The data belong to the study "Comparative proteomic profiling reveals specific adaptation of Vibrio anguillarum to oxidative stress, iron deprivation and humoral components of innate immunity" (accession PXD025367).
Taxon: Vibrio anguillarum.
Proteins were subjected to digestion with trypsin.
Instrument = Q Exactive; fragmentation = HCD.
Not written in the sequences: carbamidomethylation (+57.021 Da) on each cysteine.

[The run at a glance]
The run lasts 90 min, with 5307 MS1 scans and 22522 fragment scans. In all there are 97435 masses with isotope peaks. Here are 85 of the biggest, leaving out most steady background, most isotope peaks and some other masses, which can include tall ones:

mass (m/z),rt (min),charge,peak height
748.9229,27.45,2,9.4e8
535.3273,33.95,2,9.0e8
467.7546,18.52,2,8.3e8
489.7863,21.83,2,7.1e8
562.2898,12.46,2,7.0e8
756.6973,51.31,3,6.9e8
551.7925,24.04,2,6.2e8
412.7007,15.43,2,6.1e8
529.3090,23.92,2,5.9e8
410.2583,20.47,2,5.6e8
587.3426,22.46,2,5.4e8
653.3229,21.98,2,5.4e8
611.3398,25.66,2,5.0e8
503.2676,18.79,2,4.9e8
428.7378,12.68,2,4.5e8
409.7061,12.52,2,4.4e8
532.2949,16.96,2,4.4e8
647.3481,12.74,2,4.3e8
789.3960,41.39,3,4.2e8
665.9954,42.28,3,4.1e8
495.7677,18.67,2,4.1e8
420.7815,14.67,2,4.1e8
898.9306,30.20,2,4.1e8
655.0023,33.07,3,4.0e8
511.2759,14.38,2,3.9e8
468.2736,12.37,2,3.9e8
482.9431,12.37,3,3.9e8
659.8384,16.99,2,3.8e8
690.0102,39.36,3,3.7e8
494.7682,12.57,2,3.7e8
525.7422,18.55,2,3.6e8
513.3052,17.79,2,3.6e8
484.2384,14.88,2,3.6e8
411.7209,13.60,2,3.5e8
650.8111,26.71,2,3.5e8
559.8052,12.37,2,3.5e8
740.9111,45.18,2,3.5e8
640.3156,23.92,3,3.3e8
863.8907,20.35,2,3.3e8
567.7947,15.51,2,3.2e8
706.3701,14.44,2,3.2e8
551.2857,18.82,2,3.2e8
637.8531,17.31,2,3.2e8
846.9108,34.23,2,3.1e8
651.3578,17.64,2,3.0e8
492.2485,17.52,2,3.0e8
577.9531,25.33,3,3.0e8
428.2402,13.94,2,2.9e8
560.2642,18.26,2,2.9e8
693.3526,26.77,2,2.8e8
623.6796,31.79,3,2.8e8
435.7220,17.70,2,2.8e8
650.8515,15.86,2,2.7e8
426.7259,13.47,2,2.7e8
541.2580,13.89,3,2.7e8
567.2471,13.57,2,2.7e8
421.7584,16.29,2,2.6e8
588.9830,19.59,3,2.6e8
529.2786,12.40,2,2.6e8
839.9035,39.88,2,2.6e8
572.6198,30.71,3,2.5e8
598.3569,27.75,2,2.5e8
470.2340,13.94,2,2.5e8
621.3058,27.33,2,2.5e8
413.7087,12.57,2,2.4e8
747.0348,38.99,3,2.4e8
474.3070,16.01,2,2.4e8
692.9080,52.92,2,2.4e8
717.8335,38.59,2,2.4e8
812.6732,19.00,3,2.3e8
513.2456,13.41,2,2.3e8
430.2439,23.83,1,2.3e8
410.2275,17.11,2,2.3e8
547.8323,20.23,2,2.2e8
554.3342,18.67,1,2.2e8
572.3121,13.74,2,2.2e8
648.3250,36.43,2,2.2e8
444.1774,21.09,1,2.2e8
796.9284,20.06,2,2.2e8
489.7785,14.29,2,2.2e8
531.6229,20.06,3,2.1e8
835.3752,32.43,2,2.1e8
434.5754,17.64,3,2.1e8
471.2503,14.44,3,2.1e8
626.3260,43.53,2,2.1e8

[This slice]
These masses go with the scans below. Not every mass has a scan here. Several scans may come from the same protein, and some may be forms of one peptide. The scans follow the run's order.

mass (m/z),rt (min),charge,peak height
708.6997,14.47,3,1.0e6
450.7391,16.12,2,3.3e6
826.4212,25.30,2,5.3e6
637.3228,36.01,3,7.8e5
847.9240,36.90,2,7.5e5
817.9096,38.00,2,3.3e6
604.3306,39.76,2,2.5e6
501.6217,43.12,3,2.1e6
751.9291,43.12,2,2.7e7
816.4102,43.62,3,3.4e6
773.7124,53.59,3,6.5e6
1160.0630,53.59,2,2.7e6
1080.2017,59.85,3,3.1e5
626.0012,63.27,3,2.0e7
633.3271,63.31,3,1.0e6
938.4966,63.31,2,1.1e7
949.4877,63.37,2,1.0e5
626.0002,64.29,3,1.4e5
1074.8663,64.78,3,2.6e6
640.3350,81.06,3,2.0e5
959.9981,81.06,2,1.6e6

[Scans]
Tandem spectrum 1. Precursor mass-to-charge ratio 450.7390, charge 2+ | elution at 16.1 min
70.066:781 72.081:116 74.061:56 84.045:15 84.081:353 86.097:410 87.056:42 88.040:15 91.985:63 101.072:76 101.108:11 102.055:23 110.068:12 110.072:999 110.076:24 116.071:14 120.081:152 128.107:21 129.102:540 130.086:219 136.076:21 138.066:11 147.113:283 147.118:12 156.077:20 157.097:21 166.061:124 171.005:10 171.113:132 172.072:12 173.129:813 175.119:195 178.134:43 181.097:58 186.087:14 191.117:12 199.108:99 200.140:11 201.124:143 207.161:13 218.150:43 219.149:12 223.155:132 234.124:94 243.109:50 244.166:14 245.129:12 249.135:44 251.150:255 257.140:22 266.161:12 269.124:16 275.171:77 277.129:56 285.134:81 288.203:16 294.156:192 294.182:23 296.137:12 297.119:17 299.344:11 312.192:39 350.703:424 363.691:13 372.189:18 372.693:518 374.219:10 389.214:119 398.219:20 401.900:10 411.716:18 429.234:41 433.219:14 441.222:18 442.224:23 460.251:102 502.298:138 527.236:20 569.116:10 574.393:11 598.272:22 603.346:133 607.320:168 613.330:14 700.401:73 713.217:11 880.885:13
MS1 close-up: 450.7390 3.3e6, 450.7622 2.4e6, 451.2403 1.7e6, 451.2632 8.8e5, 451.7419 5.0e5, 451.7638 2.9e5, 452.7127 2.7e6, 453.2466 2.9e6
Sequence: (+43.01)-LHFANGAK
Confidence: 0.90
Could also be: nothing close
Protein: Sulfate ABC transporter substrate-binding protein (EAY07_16090, A0AAW4ATA3)
Peak labels: 110.072 = immonium H; 129.102 = a1; 372.693 = y7^2+; 86.097 = immonium L/I; 84.081 = immonium K-17; 147.113 = y1; 130.086 = y1-17; 294.156 = b2; 607.320 = y6; 120.081 = immonium F; 201.124 = y2-17; 389.214 = y4; 460.251 = y5; 285.134 = internal-HF; 275.171 = y3; 243.109 = internal-ANG; 218.150 = y2; 87.056 = immonium N; 442.224 = p-17^2+; 257.140 = internal-HF-28; 157.097 = b1; 441.222 = b3; 372.189 = y4-17; 186.087 = internal-AN; 172.072 = internal-NG; 266.161 = a2; 101.108 = immonium K; 200.140 = y2-18

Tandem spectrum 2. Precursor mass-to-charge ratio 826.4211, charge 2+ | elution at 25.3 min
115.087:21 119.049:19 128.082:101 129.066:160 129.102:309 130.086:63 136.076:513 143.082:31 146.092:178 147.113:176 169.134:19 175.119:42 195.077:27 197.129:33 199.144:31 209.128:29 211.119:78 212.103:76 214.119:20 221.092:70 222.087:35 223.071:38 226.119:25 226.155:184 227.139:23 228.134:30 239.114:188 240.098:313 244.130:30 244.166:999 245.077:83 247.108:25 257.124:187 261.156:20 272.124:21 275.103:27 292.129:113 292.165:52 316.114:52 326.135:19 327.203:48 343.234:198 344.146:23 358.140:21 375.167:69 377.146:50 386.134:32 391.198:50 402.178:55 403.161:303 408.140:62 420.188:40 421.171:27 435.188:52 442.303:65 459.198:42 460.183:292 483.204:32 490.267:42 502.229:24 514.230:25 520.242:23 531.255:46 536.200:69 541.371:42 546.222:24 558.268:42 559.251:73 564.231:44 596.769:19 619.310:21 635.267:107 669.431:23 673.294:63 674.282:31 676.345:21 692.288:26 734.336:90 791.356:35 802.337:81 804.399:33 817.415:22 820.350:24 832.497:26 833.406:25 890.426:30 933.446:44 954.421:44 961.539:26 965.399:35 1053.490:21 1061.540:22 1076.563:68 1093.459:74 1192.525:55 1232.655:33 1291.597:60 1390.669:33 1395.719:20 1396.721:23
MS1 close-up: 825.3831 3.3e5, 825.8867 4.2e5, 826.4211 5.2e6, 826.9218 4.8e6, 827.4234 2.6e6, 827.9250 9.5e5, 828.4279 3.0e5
Sequence: QQYGVDEYQVVVPK
Confidence: 0.99
Could also be: nothing close
Protein: Sulfate ABC transporter substrate-binding protein (EAY07_16090, A0AAW4ATA3)
Peak labels: 244.166 = y2; 136.076 = immonium Y; 240.098 = b2-17; 129.102 = y1-18; 403.161 = b3-17; 460.183 = b4-17; 343.234 = y3; 239.114 = b2-18; 257.124 = b2; 226.155 = y2-18; 147.113 = y1; 292.129 = internal-QY; 245.077 = internal-DE; 802.337 = b7-18; 1093.459 = b9-18; 559.251 = b5-17; 221.092 = internal-YG; 536.200 = internal-DEYQ; 1076.563 = y9; 442.303 = y4; 130.086 = y1-17; 673.294 = b6-18; 408.140 = internal-DEY; 1291.597 = b11-18; 402.178 = b3-18; 1192.525 = b10-18; 435.188 = internal-YGVD; 391.198 = internal-YQV; 327.203 = internal-QVV; 490.267 = internal-YQVV; 558.268 = b5-18; 459.198 = b4-18; 541.371 = y5; 420.188 = b3; 965.399 = b8-18; 1232.655 = y11; 197.129 = internal-VP; 1390.669 = b12-18; 674.282 = b6-17; 199.144 = internal-VV; 228.134 = internal-QV; 421.171 = internal-EYQ; 832.497 = y7; 961.539 = y8; 820.350 = b7; 520.242 = internal-EYQV; 669.431 = y6; 227.139 = y2-17; 344.146 = internal-VDE; 1396.721 = y12 13C; 817.415 = p-18^2+; 272.124 = internal-GVD; 1395.719 = y12; 169.134 = internal-VP-28; 326.135 = internal-VDE-18

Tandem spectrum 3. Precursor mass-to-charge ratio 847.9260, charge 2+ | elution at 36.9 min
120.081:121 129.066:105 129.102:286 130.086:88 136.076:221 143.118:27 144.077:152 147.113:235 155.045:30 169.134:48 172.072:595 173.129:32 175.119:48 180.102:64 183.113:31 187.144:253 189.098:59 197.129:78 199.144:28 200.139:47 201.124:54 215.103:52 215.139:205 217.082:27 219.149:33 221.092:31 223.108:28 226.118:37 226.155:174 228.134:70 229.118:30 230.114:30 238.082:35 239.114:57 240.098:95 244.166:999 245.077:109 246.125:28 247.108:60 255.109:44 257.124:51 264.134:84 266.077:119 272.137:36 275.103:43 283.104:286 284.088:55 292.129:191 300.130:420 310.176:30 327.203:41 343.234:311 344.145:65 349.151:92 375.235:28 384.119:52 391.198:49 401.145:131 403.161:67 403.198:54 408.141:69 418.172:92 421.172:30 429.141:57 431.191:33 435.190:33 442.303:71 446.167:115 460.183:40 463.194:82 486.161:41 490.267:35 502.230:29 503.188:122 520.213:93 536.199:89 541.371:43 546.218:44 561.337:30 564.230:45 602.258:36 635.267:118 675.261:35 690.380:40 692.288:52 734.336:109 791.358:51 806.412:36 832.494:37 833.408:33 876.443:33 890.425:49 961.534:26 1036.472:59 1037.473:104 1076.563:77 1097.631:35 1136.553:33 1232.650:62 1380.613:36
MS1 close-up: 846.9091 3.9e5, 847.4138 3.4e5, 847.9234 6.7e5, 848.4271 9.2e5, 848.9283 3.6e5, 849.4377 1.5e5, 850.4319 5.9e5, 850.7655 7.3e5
Compared with scan 2, this peptide measures about 43.01 Da heavier. The peaks in common include that scan's y2, y3, y4, y5, y7, y8, y9 and y11. Shifted by that mass: that scan's b2 to 300.130, b3 to 463.194.
Sequence: (+43.01)-QQYGVDEYQVVVPK
Confidence: 0.90
Could also be: nothing close
Protein: Sulfate ABC transporter substrate-binding protein (EAY07_16090, A0AAW4ATA3)
Peak labels: 244.166 = y2; 172.072 = b1; 300.130 = b2; 343.234 = y3; 129.102 = y1-18; 283.104 = b2-17; 147.113 = y1; 136.076 = immonium Y; 292.129 = internal-QY; 226.155 = y2-18; 144.077 = a1; 503.188 = b4-17; 446.167 = b3-17; 245.077 = internal-DE; 520.213 = b4; 349.151 = internal-QYG; 536.199 = internal-DEYQ; 130.086 = y1-17; 264.134 = internal-QY-28; 463.194 = b3; 197.129 = internal-VP; 1076.563 = y9; 442.303 = y4; 228.134 = internal-QV; 408.141 = internal-DEY; 403.161 = internal-EYQ-18; 344.145 = internal-VDE; 1232.650 = y11; 215.103 = internal-VD; 391.198 = internal-YQV; 169.134 = internal-VP-28; 200.139 = internal-QV-28; 541.371 = y5; 327.203 = internal-QVV; 832.494 = y7; 602.258 = b5-17; 272.137 = a2; 490.267 = internal-YQVV; 435.190 = internal-YGVD; 221.092 = internal-YG; 421.172 = internal-EYQ; 199.144 = internal-VV; 217.082 = internal-DE-28; 961.534 = y8

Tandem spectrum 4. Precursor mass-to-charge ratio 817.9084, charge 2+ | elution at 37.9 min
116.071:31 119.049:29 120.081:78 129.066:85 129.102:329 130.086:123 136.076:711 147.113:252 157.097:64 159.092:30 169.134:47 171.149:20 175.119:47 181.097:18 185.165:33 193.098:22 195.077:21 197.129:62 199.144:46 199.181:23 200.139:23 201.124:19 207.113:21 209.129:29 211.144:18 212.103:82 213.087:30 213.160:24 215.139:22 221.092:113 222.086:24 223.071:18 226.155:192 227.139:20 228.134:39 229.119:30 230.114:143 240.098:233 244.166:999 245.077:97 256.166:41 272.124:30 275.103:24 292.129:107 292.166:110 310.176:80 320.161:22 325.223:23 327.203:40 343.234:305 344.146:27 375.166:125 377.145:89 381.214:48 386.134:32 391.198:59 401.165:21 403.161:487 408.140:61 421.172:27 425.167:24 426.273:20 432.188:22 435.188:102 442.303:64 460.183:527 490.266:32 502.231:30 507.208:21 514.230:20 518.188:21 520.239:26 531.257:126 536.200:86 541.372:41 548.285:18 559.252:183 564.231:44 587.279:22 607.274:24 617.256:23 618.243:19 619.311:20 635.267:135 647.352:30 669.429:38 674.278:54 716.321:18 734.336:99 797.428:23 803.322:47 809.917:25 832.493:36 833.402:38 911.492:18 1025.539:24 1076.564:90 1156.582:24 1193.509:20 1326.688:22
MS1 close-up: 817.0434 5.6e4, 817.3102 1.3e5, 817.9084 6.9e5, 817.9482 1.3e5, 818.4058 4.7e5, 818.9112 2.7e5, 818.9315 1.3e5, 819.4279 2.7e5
Against scan 2, the neutral mass is about 17.03 Da lighter. Shared peaks include that scan's y1, y2, y3, y4, y5, y6, y7 and y9. Moved by the same mass: that scan's b2 to 240.098, b3 to 403.161, b7 to 803.322.
Sequence: (-17.03)-QQYGVDEYQVVVPK
Confidence: 0.99
Could also be: nothing close
Protein: Sulfate ABC transporter substrate-binding protein (EAY07_16090, A0AAW4ATA3)
Peak labels: 244.166 = y2; 136.076 = immonium Y; 460.183 = b4; 403.161 = b3; 129.102 = y1-18; 343.234 = y3; 147.113 = y1; 240.098 = b2; 226.155 = y2-18; 559.252 = b5; 531.257 = a5; 375.166 = a3; 130.086 = y1-17; 221.092 = internal-YG; 292.129 = internal-QY; 435.188 = internal-YGVD; 245.077 = internal-DE; 1076.564 = y9; 536.200 = internal-DEYQ; 212.103 = a2; 442.303 = y4; 157.097 = internal-GV; 197.129 = internal-VP; 408.140 = internal-DEY; 391.198 = internal-YQV; 674.278 = b6; 803.322 = b7; 169.134 = internal-VP-28; 199.144 = internal-VV; 541.372 = y5; 327.203 = internal-QVV; 228.134 = internal-QV; 669.429 = y6; 832.493 = y7; 386.134 = b3-17; 490.266 = internal-YQVV; 272.124 = internal-GVD; 344.146 = internal-VDE; 421.172 = internal-EYQ; 520.239 = internal-EYQV; 222.086 = b2-18; 325.223 = y3-18; 200.139 = internal-QV-28; 320.161 = internal-YGV; 432.188 = a4; 193.098 = internal-YG-28; 401.165 = internal-GVDE; 507.208 = internal-VDEY; 227.139 = y2-17; 426.273 = internal-QVVV; 1193.509 = b10; 171.149 = internal-VV-28; 223.071 = b2-17

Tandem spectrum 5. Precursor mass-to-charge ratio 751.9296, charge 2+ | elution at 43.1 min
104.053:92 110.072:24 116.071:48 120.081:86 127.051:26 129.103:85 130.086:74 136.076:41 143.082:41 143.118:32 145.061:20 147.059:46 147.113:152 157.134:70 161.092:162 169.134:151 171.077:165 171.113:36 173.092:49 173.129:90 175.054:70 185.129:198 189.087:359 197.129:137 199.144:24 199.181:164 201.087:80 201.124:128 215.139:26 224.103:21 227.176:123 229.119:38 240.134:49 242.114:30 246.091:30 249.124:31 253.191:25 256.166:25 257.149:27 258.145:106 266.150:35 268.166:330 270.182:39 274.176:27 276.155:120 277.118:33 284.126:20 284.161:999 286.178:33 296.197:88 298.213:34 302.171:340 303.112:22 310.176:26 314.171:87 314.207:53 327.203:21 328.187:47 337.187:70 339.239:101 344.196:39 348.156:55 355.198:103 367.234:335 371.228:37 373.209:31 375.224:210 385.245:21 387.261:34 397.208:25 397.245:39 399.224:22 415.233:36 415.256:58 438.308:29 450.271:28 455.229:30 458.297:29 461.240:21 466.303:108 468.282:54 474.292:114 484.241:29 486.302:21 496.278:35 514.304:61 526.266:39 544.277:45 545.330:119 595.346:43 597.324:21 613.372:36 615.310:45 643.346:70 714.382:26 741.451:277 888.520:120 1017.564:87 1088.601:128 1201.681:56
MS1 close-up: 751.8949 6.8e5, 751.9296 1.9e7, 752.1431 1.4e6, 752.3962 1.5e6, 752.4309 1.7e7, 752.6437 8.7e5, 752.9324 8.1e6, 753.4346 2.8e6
Sequence: TSILAEFPVAVVEK
Confidence: 0.99
Could also be: nothing close
Protein: Sulfate ABC transporter substrate-binding protein (EAY07_16090, A0AAW4ATA3)
Peak labels: 284.161 = b3-18; 189.087 = b2; 302.171 = b3; 367.234 = internal-PVAV; 268.166 = internal-PVA; 741.451 = y7; 375.224 = y3; 185.129 = internal-LA; 171.077 = b2-18; 199.181 = internal-IL-28; 161.092 = a2; 147.113 = y1; 169.134 = internal-PV-28; 197.129 = internal-PV; 1088.601 = y10; 201.124 = internal-SI; 227.176 = internal-IL; 888.520 = y8; 276.155 = y2; 545.330 = y5; 474.292 = y4; 466.303 = internal-PVAVV; 258.145 = y2-18; 173.129 = internal-SI-28; 296.197 = internal-SIL-18; 1017.564 = y9; 314.171 = internal-LAE; 120.081 = immonium F; 129.103 = y1-18; 201.087 = internal-AE; 130.086 = y1-17; 157.134 = internal-LA-28; 415.256 = b4; 1201.681 = y11; 348.156 = internal-AEF; 468.282 = b5-18; 314.207 = internal-SIL; 173.092 = internal-AE-28; 328.187 = internal-VVE; 595.346 = internal-PVAVVE; 344.196 = internal-FPV; 397.245 = b4-18; 270.182 = internal-VAV; 229.119 = internal-VE; 371.228 = y7^2+; 415.233 = internal-FPVA; 171.113 = internal-VA; 298.213 = internal-ILA; 387.261 = a4; 277.118 = internal-EF; 143.118 = internal-VA-28; 249.124 = internal-EF-28; 274.176 = a3; 310.176 = internal-VVE-18; 199.144 = internal-VV; 399.224 = internal-AVVE; 597.324 = b6-18; 385.245 = internal-SILA; 461.240 = internal-LAEF

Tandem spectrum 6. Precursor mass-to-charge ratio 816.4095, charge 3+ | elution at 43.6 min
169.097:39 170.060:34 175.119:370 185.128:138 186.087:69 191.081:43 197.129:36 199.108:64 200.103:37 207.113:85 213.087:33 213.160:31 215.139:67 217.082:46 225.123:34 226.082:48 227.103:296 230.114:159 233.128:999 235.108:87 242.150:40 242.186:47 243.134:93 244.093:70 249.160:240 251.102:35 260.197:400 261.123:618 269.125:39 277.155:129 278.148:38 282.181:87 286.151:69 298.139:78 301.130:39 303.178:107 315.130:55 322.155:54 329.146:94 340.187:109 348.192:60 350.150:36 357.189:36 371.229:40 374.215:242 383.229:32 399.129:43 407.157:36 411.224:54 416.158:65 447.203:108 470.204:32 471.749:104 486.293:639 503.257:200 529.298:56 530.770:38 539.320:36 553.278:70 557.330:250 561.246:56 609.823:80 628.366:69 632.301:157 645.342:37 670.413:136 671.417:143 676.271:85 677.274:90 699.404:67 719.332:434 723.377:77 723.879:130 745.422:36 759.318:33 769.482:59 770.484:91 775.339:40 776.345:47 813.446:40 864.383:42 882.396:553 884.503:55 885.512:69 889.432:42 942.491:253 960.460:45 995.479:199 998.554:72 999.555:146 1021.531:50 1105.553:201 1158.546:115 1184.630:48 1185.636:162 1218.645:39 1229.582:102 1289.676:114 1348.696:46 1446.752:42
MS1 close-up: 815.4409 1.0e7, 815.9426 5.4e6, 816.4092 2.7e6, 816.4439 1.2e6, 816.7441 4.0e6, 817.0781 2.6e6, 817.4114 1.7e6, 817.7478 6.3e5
Sequence: KGTLEVANEYLAYLYSEEAQR
Confidence: 0.99
Could also be: nothing close
Protein: Sulfate ABC transporter substrate-binding protein (EAY07_16090, A0AAW4ATA3)
Peak labels: 882.396 = y7; 719.332 = y6; 175.119 = y1; 942.491 = b9; 374.215 = y3; 1105.553 = b10; 503.257 = y4; 995.479 = y8; 632.301 = y5; 1158.546 = y9; 1289.676 = b12; 303.178 = y2; 471.749 = b9^2+; 1229.582 = y10; 329.146 = internal-EAQ; 609.823 = b11^2+; 553.278 = b10^2+; 628.366 = b6; 286.151 = y2-17; 699.404 = b7; 348.192 = internal-YLA; 529.298 = b5; 315.130 = internal-ANE; 864.383 = y7-18; 813.446 = b8; 1218.645 = b11; 169.097 = b2-17; 645.342 = b12^2+; 357.189 = y3-17; 407.157 = internal-NEY; 383.229 = b4-17
Further peaks fit a co-eluting peptide: ALPYWNDVIAPEIK [z=2] - 185.128 = b2; 260.197 = y2; 282.181 = b3; 486.293 = y4; 557.330 = y5; 670.413 = y6; 769.482 = y7; 884.503 = y8; 998.554 = y9; 1184.630 = y10

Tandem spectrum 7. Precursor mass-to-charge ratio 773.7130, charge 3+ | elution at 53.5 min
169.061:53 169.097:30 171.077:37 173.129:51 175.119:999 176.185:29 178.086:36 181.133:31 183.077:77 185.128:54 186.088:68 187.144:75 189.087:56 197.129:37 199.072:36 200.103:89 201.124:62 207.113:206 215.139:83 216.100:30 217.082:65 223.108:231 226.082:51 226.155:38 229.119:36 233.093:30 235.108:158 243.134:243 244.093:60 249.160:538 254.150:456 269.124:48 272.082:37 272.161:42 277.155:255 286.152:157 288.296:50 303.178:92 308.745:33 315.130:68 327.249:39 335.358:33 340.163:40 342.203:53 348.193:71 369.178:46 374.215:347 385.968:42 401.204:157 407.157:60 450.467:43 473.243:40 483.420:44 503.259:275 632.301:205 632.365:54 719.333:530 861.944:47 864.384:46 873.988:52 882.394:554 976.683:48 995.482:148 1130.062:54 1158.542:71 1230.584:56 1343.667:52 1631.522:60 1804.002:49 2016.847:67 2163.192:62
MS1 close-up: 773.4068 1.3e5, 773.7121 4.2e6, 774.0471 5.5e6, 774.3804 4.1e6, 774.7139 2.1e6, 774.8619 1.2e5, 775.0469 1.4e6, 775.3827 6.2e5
Against scan 6, the neutral mass is about 128.09 Da lighter. Shared peaks include scan 6's y2, y3, y4, y5, y6, y7, y8 and y9. Shifted by that mass: that scan's b5 to 401.204 (b4 here).
Sequence: GTLEVANEYLAYLYSEEAQR
Confidence: 0.99
Could also be: nothing close
Protein: Sulfate ABC transporter substrate-binding protein (EAY07_16090, A0AAW4ATA3)
Peak labels: 175.119 = y1; 882.394 = y7; 249.160 = internal-YL-28; 719.333 = y6; 254.150 = b3-18; 374.215 = y3; 503.259 = y4; 277.155 = internal-YL; 243.134 = internal-LE; 207.113 = internal-AY-28; 632.301 = y5; 235.108 = internal-AY; 286.152 = y2-17; 401.204 = b4; 995.482 = y8; 303.178 = y2; 200.103 = internal-AQ; 215.139 = internal-TL; 187.144 = internal-TL-28; 348.193 = internal-YLA; 1158.542 = y9; 186.088 = internal-AN; 315.130 = internal-ANE; 217.082 = internal-SE; 201.124 = internal-EV-28; 407.157 = internal-NEY; 244.093 = internal-NE; 189.087 = internal-SE-28; 185.128 = internal-LA; 342.203 = internal-LEV; 226.082 = internal-NE-18; 864.384 = y7-18; 272.161 = b3; 197.129 = internal-TL-18; 199.072 = internal-SE-18; 229.119 = internal-EV; 216.100 = internal-NE-28

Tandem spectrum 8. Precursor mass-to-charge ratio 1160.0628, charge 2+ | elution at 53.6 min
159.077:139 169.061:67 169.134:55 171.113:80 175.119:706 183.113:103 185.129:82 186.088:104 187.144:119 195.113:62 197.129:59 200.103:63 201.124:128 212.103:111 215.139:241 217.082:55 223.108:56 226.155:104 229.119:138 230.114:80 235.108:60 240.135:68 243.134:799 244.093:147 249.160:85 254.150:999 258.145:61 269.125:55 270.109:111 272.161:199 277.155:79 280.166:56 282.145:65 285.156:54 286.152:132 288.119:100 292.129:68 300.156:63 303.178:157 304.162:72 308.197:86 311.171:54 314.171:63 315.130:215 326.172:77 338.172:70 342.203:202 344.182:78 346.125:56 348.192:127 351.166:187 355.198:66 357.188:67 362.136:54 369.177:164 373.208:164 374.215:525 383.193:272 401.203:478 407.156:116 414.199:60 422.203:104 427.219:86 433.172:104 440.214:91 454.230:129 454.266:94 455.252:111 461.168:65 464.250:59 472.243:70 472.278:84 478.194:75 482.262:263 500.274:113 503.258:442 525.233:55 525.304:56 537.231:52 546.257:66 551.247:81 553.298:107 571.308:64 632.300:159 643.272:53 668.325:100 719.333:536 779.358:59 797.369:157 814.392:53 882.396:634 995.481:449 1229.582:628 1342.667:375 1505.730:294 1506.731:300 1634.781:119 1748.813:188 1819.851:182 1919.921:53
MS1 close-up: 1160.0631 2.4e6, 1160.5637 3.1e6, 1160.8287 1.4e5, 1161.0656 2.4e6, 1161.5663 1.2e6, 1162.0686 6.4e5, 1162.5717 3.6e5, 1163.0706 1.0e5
Same neutral mass as scan 7, in a different charge state and at about the same time. Shared peaks include scan 7's y1, y2, y3, y4, y5, y6, y7 and y8.
Sequence: GTLEVANEYLAYLYSEEAQR
Confidence: 0.99
Could also be: nothing close
Protein: Sulfate ABC transporter substrate-binding protein (EAY07_16090, A0AAW4ATA3)
Peak labels: 254.150 = b3-18; 243.134 = internal-LE; 175.119 = y1; 882.396 = y7; 1229.582 = y10; 719.333 = y6; 374.215 = y3; 401.203 = b4; 995.481 = y8; 503.258 = y4; 1342.667 = y11; 1506.731 = y12 13C; 1505.730 = y12; 383.193 = b4-18; 482.262 = b5-18; 215.139 = internal-TL; 315.130 = internal-ANE; 342.203 = internal-LEV; 272.161 = b3; 1748.813 = y14; 1819.851 = y15; 373.208 = a4; 632.300 = y5; 797.369 = b8-17; 303.178 = y2; 244.093 = internal-NE; 159.077 = b2; 229.119 = internal-EV; 286.152 = y2-17; 201.124 = internal-EV-28; 348.192 = internal-YLA; 1634.781 = y13; 187.144 = internal-TL-28; 407.156 = internal-NEY; 500.274 = b5; 553.298 = b6-18; 186.088 = internal-AN; 668.325 = b7-17; 249.160 = internal-YL-28; 472.278 = a5; 185.129 = internal-LA; 171.113 = internal-VA; 277.155 = internal-YL; 344.182 = internal-TLE; 326.172 = internal-TLE-18; 478.194 = internal-ANEY; 357.188 = y3-17; 282.145 = internal-EVA-18; 571.308 = b6; 300.156 = internal-EVA; 200.103 = internal-AQ; 235.108 = internal-AY; 414.199 = internal-EVAN; 197.129 = internal-TL-18; 346.125 = internal-SEE; 217.082 = internal-SE; 285.156 = internal-VAN; 814.392 = b8

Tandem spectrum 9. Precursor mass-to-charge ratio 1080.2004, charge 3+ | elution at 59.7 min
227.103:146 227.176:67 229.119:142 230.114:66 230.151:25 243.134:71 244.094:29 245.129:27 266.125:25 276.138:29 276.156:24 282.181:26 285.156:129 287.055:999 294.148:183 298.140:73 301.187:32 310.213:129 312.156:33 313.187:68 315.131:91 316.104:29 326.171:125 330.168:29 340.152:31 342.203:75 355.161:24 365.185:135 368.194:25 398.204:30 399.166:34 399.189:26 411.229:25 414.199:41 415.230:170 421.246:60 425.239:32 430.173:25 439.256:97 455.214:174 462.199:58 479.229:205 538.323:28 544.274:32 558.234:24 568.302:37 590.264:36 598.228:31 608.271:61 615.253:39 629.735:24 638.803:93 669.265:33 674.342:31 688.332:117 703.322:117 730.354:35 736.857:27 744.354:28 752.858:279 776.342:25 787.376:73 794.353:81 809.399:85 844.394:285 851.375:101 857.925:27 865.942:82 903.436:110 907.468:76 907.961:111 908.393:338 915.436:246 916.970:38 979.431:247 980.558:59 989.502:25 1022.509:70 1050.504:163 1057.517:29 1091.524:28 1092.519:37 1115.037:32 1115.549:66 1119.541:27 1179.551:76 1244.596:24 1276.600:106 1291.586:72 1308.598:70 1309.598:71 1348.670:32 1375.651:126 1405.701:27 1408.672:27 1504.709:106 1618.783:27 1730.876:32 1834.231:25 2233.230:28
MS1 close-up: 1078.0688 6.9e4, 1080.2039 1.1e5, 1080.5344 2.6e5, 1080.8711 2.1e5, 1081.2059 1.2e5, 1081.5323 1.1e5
Sequence: VNAEFADRFPEVELLTVESIAGGWENAM(+15.99)K
Confidence: 0.99
Could also be: nothing close
Protein: Sulfate ABC transporter substrate-binding protein (EAY07_16090, A0AAW4ATA3)
Peak labels: 908.393 = y8; 844.394 = y8-64; 752.858 = b13^2+; 979.431 = y9; 915.436 = y9-64; 479.229 = y4; 294.148 = y2; 455.214 = internal-PEVE; 415.230 = y4-64; 1050.504 = b9; 227.103 = internal-PE; 229.119 = internal-EV; 365.185 = y3; 285.156 = b3; 1375.651 = b12; 326.171 = internal-PEV; 688.332 = b12^2+; 907.961 = b16-17^2+; 903.436 = b8; 1276.600 = b11; 1504.709 = b13; 851.375 = y7; 638.803 = b11^2+; 315.131 = internal-NAE; 809.399 = b14^2+; 865.942 = b15^2+; 794.353 = y6; 907.468 = b16-18^2+; 1179.551 = y11; 342.203 = internal-VEL; 787.376 = y7-64; 243.134 = internal-EL; 1309.598 = y12 13C; 1308.598 = y12; 1022.509 = a9; 227.176 = internal-LL; 1115.549 = y11-64; 608.271 = y5; 462.199 = y4-17; 414.199 = b4; 568.302 = internal-PEVEL; 1092.519 = y10; 590.264 = y5-18; 730.354 = y6-64; 312.156 = internal-TVE-18; 544.274 = y5-64; 301.187 = y3-64; 1730.876 = b15; 330.168 = internal-TVE; 244.094 = internal-EN; 276.138 = y2-18; 245.129 = internal-FP; 230.151 = y2-64; 430.173 = internal-WEN; 776.342 = y6-18; 1244.596 = y12-64

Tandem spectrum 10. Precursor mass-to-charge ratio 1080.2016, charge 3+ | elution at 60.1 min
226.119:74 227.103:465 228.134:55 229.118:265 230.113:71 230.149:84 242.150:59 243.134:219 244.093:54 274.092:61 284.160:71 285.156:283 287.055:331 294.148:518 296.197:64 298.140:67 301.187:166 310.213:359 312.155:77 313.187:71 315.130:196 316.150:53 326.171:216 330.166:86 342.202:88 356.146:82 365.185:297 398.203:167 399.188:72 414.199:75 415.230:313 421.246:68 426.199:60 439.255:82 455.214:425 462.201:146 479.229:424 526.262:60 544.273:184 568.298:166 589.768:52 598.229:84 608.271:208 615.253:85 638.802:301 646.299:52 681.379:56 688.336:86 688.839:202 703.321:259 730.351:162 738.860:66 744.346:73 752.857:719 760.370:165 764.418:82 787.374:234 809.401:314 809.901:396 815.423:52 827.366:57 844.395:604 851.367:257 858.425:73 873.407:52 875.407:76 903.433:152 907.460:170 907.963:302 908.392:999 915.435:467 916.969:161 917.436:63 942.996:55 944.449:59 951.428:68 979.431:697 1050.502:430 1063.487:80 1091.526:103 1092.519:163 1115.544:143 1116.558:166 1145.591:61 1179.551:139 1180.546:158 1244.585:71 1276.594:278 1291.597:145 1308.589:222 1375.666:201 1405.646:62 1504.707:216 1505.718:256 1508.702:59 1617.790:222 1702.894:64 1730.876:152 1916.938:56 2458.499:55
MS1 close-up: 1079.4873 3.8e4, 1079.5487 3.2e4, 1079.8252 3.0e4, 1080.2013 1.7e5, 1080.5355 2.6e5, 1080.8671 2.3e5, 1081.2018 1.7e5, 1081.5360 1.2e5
Same precursor as scan 9 and at about the same time. Recurring here: scan 9's y4, y5, y7, y8, y9, y10, y11 and y12.
Sequence: VNAEFADRFPEVELLTVESIAGGWENAM(+15.99)K
Confidence: 0.99
Could also be: nothing close
Protein: Sulfate ABC transporter substrate-binding protein (EAY07_16090, A0AAW4ATA3)
Peak labels: 908.392 = y8; 752.857 = b13^2+; 979.431 = y9; 844.395 = y8-64; 294.148 = y2; 915.435 = y9-64; 227.103 = internal-PE; 1050.502 = b9; 455.214 = internal-PEVE; 479.229 = y4; 809.901 = b14^2+ 13C; 809.401 = b14^2+; 415.230 = y4-64; 907.963 = b16-18^2+ 13C; 638.802 = b11^2+; 365.185 = y3; 285.156 = b3; 1276.594 = b11; 229.118 = internal-EV; 851.367 = y7; 1505.718 = b13 13C; 787.374 = y7-64; 1617.790 = b14; 1308.589 = y12; 243.134 = internal-EL; 1504.707 = b13; 326.171 = internal-PEV; 608.271 = y5; 1375.666 = b12; 315.130 = internal-NAE; 544.273 = y5-64; 907.460 = b16-18^2+; 568.298 = internal-PEVEL; 301.187 = y3-64; 1092.519 = y10; 730.351 = y6-64; 1180.546 = y11 13C; 1730.876 = b15; 903.433 = b8; 462.201 = y4-17; 1115.544 = y11-64; 1179.551 = y11; 342.202 = internal-VEL; 688.336 = b12^2+; 330.166 = internal-TVE; 230.149 = y2-64; 312.155 = internal-TVE-18; 414.199 = b4; 744.346 = b13-17^2+; 1244.585 = y12-64; 298.140 = internal-VES-18; 1508.702 = y14; 242.150 = internal-IAG; 681.379 = internal-PEVELL; 244.093 = internal-EN; 316.150 = internal-VES

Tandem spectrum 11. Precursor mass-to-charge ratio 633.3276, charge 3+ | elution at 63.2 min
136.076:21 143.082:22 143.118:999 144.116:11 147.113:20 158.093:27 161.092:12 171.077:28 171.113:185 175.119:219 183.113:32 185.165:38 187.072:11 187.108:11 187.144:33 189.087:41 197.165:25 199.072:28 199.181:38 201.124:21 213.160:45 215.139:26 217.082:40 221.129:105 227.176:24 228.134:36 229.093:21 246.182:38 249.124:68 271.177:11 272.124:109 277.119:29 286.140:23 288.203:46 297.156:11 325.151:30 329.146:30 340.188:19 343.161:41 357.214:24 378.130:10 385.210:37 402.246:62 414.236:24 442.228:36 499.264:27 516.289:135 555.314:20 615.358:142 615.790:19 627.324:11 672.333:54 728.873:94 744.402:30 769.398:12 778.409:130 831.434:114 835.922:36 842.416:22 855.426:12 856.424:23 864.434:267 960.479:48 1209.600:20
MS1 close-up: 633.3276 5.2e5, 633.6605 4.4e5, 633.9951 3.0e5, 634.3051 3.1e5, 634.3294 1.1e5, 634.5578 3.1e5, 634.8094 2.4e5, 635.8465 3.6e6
Sequence: GIGDVLITFESEVNNIR with a sodium ion in place of a proton (+21.982 Da) (unlocalised)
Confidence: 0.90
Could also be: nothing close
Protein: Sulfate ABC transporter substrate-binding protein (EAY07_16090, A0AAW4ATA3)
Peak labels: 143.118 = a2; 864.434 = y15^2+; 175.119 = y1; 171.113 = b2; 615.358 = y5; 516.289 = y4; 778.409 = y13^2+; 831.434 = y7; 272.124 = internal-GDV; 221.129 = internal-TF-28; 728.873 = y12^2+; 249.124 = internal-TF; 402.246 = y3; 672.333 = y11^2+; 288.203 = y2; 213.160 = internal-VL; 189.087 = internal-SE-28; 343.161 = b4; 217.082 = internal-SE; 199.181 = internal-LI-28; 185.165 = internal-VL-28; 385.210 = internal-IGDV; 835.922 = y14^2+; 228.134 = b3; 442.228 = b5; 187.144 = internal-IT-28; 744.402 = y6; 325.151 = b4-18; 199.072 = internal-SE-18; 158.093 = y1-17; 499.264 = y4-17; 215.139 = internal-IT; 414.236 = a5; 227.176 = internal-LI; 286.140 = internal-IGD; 229.093 = internal-NN; 555.314 = b6; 615.790 = y10^2+; 769.398 = y13-18^2+; 855.426 = y15-18^2+; 627.324 = p-18^3+; 271.177 = y2-17

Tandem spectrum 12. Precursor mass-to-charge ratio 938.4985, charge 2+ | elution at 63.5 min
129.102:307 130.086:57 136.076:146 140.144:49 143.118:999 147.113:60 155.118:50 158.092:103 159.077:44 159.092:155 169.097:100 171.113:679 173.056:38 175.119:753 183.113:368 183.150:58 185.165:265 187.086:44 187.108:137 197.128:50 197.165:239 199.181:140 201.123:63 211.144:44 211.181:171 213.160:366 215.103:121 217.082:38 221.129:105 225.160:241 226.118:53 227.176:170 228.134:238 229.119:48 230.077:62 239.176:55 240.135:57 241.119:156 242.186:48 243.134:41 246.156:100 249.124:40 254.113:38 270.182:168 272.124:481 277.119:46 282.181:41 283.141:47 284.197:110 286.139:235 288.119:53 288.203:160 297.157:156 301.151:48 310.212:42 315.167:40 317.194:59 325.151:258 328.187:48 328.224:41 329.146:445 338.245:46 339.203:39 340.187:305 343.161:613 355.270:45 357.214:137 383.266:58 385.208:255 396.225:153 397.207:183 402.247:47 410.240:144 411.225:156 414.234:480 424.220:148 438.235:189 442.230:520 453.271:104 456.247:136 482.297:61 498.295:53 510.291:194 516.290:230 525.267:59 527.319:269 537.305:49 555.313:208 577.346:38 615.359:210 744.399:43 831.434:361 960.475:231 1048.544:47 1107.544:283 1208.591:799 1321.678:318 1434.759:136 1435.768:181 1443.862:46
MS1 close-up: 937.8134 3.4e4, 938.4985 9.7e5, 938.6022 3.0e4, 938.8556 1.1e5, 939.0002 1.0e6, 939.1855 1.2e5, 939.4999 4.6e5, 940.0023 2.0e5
Against scan 11, this peptide measures about 21.98 Da lighter. The peaks in common include scan 11's b6, y1, y2, y3, y4, y5, y6 and y7.
Sequence: GIGDVLITFESEVNNIR
Confidence: 0.99
Could also be: nothing close
Protein: Sulfate ABC transporter substrate-binding protein (EAY07_16090, A0AAW4ATA3)
Peak labels: 143.118 = a2; 1208.591 = y10; 175.119 = y1; 171.113 = b2; 343.161 = b4; 442.230 = b5; 272.124 = internal-GDV; 414.234 = a5; 213.160 = internal-VL; 831.434 = y7; 1321.678 = y11; 1107.544 = y9; 527.319 = a6; 185.165 = internal-VL-28; 325.151 = b4-18; 385.208 = internal-IGDV; 228.134 = b3; 286.139 = internal-IGD; 960.475 = y8; 516.290 = y4; 615.359 = y5; 555.313 = b6; 1435.768 = y12 13C; 227.176 = internal-LI; 288.203 = y2; 424.220 = b5-18; 199.181 = internal-LI-28; 187.108 = internal-DV-28; 1434.759 = y12; 215.103 = internal-DV; 221.129 = internal-TF-28; 158.092 = y1-17; 201.123 = internal-EV-28; 537.305 = b6-18; 229.119 = internal-EV; 328.187 = internal-DVL; 402.247 = y3; 277.119 = internal-FE; 744.399 = y6; 310.212 = internal-LIT-18; 328.224 = internal-LIT; 249.124 = internal-TF; 315.167 = a4; 173.056 = internal-GD; 217.082 = internal-ES

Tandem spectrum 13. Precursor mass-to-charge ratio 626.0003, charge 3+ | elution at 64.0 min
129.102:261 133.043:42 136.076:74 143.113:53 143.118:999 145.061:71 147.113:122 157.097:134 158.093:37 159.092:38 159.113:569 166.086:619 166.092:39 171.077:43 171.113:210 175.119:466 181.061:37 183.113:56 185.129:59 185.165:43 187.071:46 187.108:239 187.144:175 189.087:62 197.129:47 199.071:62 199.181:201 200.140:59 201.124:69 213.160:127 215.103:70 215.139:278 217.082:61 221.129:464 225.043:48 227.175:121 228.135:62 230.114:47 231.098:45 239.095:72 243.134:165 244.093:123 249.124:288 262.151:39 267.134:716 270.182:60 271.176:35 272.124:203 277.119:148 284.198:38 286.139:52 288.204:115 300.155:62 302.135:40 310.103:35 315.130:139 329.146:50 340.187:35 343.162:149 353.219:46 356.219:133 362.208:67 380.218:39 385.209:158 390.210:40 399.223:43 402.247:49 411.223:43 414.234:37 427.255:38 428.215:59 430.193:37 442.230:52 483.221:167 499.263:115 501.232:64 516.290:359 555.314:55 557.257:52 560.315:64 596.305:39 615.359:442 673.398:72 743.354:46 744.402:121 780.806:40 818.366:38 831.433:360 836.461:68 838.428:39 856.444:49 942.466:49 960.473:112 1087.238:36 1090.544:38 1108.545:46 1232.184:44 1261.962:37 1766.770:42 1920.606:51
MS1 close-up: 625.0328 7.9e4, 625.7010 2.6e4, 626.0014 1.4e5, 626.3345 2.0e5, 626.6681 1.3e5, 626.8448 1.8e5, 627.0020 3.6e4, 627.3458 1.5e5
Same neutral mass as scan 12, at another charge and at about the same time. Shared peaks include scan 12's y1, y2, y3, y4, y5, y6, y7 and y8.
Sequence: GIGDVLITFESEVNNIR
Confidence: 0.99
Could also be: nothing close
Protein: Sulfate ABC transporter substrate-binding protein (EAY07_16090, A0AAW4ATA3)
Peak labels: 143.118 = a2; 175.119 = y1; 615.359 = y5; 831.433 = y7; 516.290 = y4; 171.113 = b2; 272.124 = internal-GDV; 385.209 = internal-IGDV; 343.162 = b4; 744.402 = y6; 499.263 = y4-17; 288.204 = y2; 960.473 = y8; 362.208 = internal-ITF; 228.135 = b3; 200.140 = a3; 555.314 = b6; 286.139 = internal-IGD; 442.230 = b5; 402.247 = y3; 942.466 = y8-18; 430.193 = internal-SEVN; 158.093 = y1-17; 414.234 = a5; 271.176 = y2-17

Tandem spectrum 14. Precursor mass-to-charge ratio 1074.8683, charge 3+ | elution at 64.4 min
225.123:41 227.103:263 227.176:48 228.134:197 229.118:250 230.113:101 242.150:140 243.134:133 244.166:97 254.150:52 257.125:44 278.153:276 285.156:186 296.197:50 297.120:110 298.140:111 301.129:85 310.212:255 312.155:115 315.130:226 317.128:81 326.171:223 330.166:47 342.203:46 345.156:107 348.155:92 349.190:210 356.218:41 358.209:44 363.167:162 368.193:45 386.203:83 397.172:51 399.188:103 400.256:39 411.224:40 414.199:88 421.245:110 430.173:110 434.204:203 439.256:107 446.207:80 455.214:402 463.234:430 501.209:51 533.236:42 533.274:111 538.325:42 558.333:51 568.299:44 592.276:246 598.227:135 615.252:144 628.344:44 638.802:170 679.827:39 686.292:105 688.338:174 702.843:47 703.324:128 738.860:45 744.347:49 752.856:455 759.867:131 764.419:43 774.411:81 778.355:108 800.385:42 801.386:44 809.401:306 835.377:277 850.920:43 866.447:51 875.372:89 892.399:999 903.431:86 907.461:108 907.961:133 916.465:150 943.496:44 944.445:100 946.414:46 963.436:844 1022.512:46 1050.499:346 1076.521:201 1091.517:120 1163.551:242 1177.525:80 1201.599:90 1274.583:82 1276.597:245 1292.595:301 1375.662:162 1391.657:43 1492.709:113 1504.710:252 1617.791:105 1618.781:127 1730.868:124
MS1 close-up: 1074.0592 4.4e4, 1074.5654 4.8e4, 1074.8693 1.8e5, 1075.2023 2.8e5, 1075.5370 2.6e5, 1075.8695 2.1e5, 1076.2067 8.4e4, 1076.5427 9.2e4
Against scan 9, the neutral mass is about 16.00 Da lighter. The peaks in common include scan 9's b11, b11^2+, b12, b12^2+, b13, b13^2+, b14^2+ and b15. Shifted by that mass: that scan's y2 to 278.153, y3 to 349.190, y4 to 463.234, y5 to 592.276, y6 to 778.355.
Sequence: VNAEFADRFPEVELLTVESIAGGWENAMK
Confidence: 0.99
Could also be: nothing close
Protein: Sulfate ABC transporter substrate-binding protein (EAY07_16090, A0AAW4ATA3)
Peak labels: 892.399 = y8; 963.436 = y9; 752.856 = b13^2+; 463.234 = y4; 455.214 = internal-PEVE; 1050.499 = b9; 809.401 = b14^2+; 1292.595 = y12; 835.377 = y7; 278.153 = y2; 227.103 = internal-PE; 1504.710 = b13; 229.118 = internal-EV; 592.276 = y5; 1276.597 = b11; 1163.551 = y11; 315.130 = internal-NAE; 326.171 = internal-PEV; 349.190 = y3; 1076.521 = y10; 285.156 = b3; 688.338 = b12^2+; 638.802 = b11^2+; 1375.662 = b12; 916.465 = b16^2+; 242.150 = internal-IAG; 243.134 = internal-EL; 907.961 = b16-18^2+ 13C; 1730.868 = b15; 312.155 = internal-TVE-18; 1492.709 = y14; 430.173 = internal-WEN; 297.120 = internal-NAE-18; 907.461 = b16-18^2+; 778.355 = y6; 1617.791 = b14; 348.155 = internal-AEF; 875.372 = y8-17; 414.199 = b4; 903.431 = b8; 301.129 = internal-GGW; 386.203 = a4; 1274.583 = y12-18; 317.128 = internal-NAM; 446.207 = y4-17; 501.209 = internal-WENA; 397.172 = b4-17; 744.347 = b13-17^2+; 227.176 = internal-LL; 330.166 = internal-TVE; 342.203 = internal-VEL; 946.414 = y9-17; 1022.512 = a9; 568.299 = internal-PEVEL; 1391.657 = y13; 356.218 = internal-ELL; 225.123 = internal-EL-18; 679.827 = b12-17^2+

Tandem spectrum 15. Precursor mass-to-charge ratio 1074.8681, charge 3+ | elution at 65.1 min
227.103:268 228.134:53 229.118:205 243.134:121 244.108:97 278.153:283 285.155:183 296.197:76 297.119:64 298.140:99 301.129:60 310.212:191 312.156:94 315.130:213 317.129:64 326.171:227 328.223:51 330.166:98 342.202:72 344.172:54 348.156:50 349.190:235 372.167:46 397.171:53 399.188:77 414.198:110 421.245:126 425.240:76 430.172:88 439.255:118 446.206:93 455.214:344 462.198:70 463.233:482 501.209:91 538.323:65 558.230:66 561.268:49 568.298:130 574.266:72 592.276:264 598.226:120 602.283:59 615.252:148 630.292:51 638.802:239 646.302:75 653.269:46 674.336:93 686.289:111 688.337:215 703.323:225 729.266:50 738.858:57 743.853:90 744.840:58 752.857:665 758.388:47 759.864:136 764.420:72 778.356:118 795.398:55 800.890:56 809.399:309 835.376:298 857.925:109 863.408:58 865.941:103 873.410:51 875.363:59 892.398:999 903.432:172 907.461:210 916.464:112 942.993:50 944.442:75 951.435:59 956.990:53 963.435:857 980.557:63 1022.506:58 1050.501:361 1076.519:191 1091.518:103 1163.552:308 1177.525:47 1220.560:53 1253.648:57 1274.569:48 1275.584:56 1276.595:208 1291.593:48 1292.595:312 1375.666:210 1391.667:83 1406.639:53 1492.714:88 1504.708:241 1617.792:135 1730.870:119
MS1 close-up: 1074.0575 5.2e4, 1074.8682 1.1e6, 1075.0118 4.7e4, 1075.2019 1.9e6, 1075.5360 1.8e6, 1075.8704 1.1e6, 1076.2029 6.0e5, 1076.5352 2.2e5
Same precursor as scan 14. Shared peaks include scan 14's y7, y8, y9, y10, y11, y12, y13 and y14.
Sequence: VNAEFADRFPEVELLTVESIAGGWENAMK
Confidence: 0.99
Could also be: nothing close
Protein: Sulfate ABC transporter substrate-binding protein (EAY07_16090, A0AAW4ATA3)
Peak labels: 892.398 = y8; 963.435 = y9; 752.857 = b13^2+; 463.233 = y4; 1050.501 = b9; 455.214 = internal-PEVE; 1292.595 = y12; 809.399 = b14^2+; 1163.552 = y11; 835.376 = y7; 278.153 = y2; 227.103 = internal-PE; 592.276 = y5; 1504.708 = b13; 638.802 = b11^2+; 349.190 = y3; 326.171 = internal-PEV; 688.337 = b12^2+; 315.130 = internal-NAE; 907.461 = b16-18^2+; 1375.666 = b12; 1276.595 = b11; 229.118 = internal-EV; 1076.519 = y10; 310.212 = internal-LLT-18; 285.155 = b3; 903.432 = b8; 1617.792 = b14; 568.298 = internal-PEVEL; 243.134 = internal-EL; 1730.870 = b15; 778.356 = y6; 916.464 = b16^2+; 414.198 = b4; 865.941 = b15^2+; 330.166 = internal-TVE; 244.108 = internal-GW; 312.156 = internal-TVE-18; 446.206 = y4-17; 501.209 = internal-WENA; 743.853 = b13-18^2+; 1492.714 = y14; 430.172 = internal-WEN; 1391.667 = y13; 574.266 = y5-18; 342.202 = internal-VEL; 462.198 = internal-NAEF; 317.129 = internal-NAM; 297.119 = internal-NAE-18; 301.129 = internal-GGW; 875.363 = y8-17; 1022.506 = a9; 800.890 = b14-17^2+; 956.990 = b17-18^2+; 397.171 = b4-17; 630.292 = b11-17^2+; 328.223 = internal-LLT; 348.156 = internal-AEF; 561.268 = b5; 372.167 = internal-AGGW

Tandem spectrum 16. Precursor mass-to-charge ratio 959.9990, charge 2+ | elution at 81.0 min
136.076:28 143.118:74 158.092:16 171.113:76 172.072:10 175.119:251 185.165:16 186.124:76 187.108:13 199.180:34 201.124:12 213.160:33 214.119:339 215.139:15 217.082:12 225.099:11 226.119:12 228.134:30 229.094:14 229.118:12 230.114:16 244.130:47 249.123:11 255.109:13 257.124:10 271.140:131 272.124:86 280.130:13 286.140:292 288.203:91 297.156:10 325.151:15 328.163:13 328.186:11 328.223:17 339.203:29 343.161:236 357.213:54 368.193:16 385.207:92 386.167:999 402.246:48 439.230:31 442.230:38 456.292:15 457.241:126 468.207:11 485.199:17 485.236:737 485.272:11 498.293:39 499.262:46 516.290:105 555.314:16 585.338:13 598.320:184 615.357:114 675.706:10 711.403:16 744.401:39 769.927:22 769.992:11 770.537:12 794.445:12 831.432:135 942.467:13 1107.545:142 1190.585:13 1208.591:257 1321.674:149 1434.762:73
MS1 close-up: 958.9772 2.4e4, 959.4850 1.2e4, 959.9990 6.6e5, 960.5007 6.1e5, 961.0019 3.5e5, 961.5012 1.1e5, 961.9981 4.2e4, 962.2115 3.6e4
Against scan 12, this peptide measures about 43.00 Da heavier. Recurring here: scan 12's y4, y5, y6, y7, y9, y10, y11 and y12. Moved by the same mass: that scan's b2 to 214.119, b3 to 271.140, b4 to 386.167, b5 to 485.236, b6 to 598.320.
Sequence: (+43.01)-GIGDVLITFESEVNNIR
Confidence: 0.85
Could also be: nothing close
Protein: Sulfate ABC transporter substrate-binding protein (EAY07_16090, A0AAW4ATA3)
Peak labels: 386.167 = b4; 485.236 = b5; 214.119 = b2; 286.140 = internal-IGD; 1208.591 = y10; 175.119 = y1; 343.161 = internal-EVN; 598.320 = b6; 1321.674 = y11; 1107.545 = y9; 831.432 = y7; 271.140 = b3; 457.241 = a5; 615.357 = y5; 516.290 = y4; 385.207 = internal-IGDV; 288.203 = y2; 272.124 = internal-GDV; 186.124 = a2; 171.113 = internal-IG; 143.118 = internal-IG-28; 1434.762 = y12; 402.246 = y3; 499.262 = y4-17; 744.401 = y6; 213.160 = internal-VL; 228.134 = internal-NI; 328.223 = internal-LIT; 185.165 = internal-VL-28; 711.403 = b7; 158.092 = y1-17; 215.139 = internal-IT; 325.151 = internal-EVN-18; 229.094 = internal-NN; 942.467 = y8-18; 328.163 = internal-VNN; 1190.585 = y10-18; 794.445 = b8-18; 201.124 = internal-EV-28; 229.118 = internal-EV; 217.082 = internal-ES; 249.123 = internal-TF; 328.186 = internal-DVL

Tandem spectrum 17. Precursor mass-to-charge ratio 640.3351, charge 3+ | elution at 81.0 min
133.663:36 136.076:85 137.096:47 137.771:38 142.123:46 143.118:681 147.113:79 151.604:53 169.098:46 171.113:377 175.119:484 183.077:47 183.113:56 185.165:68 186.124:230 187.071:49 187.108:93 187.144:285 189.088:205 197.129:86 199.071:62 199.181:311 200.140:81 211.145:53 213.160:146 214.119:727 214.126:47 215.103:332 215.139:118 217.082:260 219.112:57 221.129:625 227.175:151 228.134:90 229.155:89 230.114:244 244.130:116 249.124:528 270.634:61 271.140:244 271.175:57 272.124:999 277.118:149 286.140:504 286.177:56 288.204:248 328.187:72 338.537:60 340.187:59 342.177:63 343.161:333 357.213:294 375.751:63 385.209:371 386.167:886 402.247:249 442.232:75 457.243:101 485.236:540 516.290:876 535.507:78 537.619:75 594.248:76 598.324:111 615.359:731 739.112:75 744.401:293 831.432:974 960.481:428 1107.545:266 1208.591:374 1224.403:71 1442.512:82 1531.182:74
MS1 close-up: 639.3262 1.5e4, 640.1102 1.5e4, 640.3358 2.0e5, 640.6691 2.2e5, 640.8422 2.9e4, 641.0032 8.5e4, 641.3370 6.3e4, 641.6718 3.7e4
The same neutral mass as scan 16, at another charge and at about the same time. The peaks in common include that scan's y2, y3, y4, y5, y6, y7, y9 and y10.
Sequence: (+43.01)-GIGDVLITFESEVNNIR
Confidence: 0.85
Could also be: nothing close
Protein: Sulfate ABC transporter substrate-binding protein (EAY07_16090, A0AAW4ATA3)
Peak labels: 272.124 = internal-GDV; 831.432 = y7; 386.167 = b4; 516.290 = y4; 615.359 = y5; 214.119 = b2; 143.118 = internal-IG-28; 221.129 = internal-TF-28; 485.236 = b5; 249.124 = internal-TF; 286.140 = internal-IGD; 175.119 = y1; 960.481 = y8; 171.113 = internal-IG; 1208.591 = y10; 385.209 = internal-IGDV; 343.161 = internal-EVN; 215.103 = internal-DV; 199.181 = internal-LI-28; 744.401 = y6; 187.144 = internal-IT-28; 1107.545 = y9; 217.082 = internal-ES; 402.247 = y3; 288.204 = y2; 271.140 = b3; 186.124 = a2; 189.088 = internal-ES-28; 227.175 = internal-LI; 277.118 = internal-FE; 213.160 = internal-VL; 215.139 = internal-IT; 598.324 = b6; 457.243 = a5; 187.108 = internal-DV-28; 228.134 = internal-NI; 197.129 = internal-IT-18; 200.140 = internal-NI-28; 328.187 = internal-DVL; 185.165 = internal-VL-28; 342.177 = internal-NNI; 199.071 = internal-ES-18; 271.175 = y2-17

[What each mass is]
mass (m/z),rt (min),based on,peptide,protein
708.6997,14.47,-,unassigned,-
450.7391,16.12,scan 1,(+43.01)-LHFANGAK,Sulfate ABC transporter substrate-binding protein (A0AAW4ATA3)
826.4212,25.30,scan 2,QQYGVDEYQVVVPK,Sulfate ABC transporter substrate-binding protein (A0AAW4ATA3)
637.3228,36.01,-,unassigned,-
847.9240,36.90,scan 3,(+43.01)-QQYGVDEYQVVVPK,Sulfate ABC transporter substrate-binding protein (A0AAW4ATA3)
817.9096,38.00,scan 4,(-17.03)-QQYGVDEYQVVVPK,Sulfate ABC transporter substrate-binding protein (A0AAW4ATA3)
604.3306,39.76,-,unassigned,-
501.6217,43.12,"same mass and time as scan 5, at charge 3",TSILAEFPVAVVEK,Sulfate ABC transporter substrate-binding protein (A0AAW4ATA3)
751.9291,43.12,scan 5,TSILAEFPVAVVEK,Sulfate ABC transporter substrate-binding protein (A0AAW4ATA3)
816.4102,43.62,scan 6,KGTLEVANEYLAYLYSEEAQR,Sulfate ABC transporter substrate-binding protein (A0AAW4ATA3)
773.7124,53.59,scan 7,GTLEVANEYLAYLYSEEAQR,Sulfate ABC transporter substrate-binding protein (A0AAW4ATA3)
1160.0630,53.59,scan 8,GTLEVANEYLAYLYSEEAQR,Sulfate ABC transporter substrate-binding protein (A0AAW4ATA3)
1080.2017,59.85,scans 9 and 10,VNAEFADRFPEVELLTVESIAGGWENAM(+15.99)K,Sulfate ABC transporter substrate-binding protein (A0AAW4ATA3)
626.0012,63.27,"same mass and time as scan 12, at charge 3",GIGDVLITFESEVNNIR,Sulfate ABC transporter substrate-binding protein (A0AAW4ATA3)
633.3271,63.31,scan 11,GIGDVLITFESEVNNIR + a sodium ion in place of a proton (+21.982 Da) (site open),Sulfate ABC transporter substrate-binding protein (A0AAW4ATA3)
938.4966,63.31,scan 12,GIGDVLITFESEVNNIR,Sulfate ABC transporter substrate-binding protein (A0AAW4ATA3)
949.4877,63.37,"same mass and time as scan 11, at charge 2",GIGDVLITFESEVNNIR with a sodium ion in place of a proton (+21.982 Da) (unlocalised),Sulfate ABC transporter substrate-binding protein (A0AAW4ATA3)
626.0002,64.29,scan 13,GIGDVLITFESEVNNIR,Sulfate ABC transporter substrate-binding protein (A0AAW4ATA3)
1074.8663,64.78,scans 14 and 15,VNAEFADRFPEVELLTVESIAGGWENAMK,Sulfate ABC transporter substrate-binding protein (A0AAW4ATA3)
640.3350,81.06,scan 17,(+43.01)-GIGDVLITFESEVNNIR,Sulfate ABC transporter substrate-binding protein (A0AAW4ATA3)
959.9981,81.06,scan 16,(+43.01)-GIGDVLITFESEVNNIR,Sulfate ABC transporter substrate-binding protein (A0AAW4ATA3)

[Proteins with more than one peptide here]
- Scans 1, 2, 3, 4, 5, 6, 7, 8, 9, 10, 11, 12, 13, 14, 15, 16 and 17: 7 peptides of Sulfate ABC transporter substrate-binding protein (EAY07_16090, A0AAW4ATA3). These scans cover residues 207-251, 256-276 and 290-326 of its 333 residues.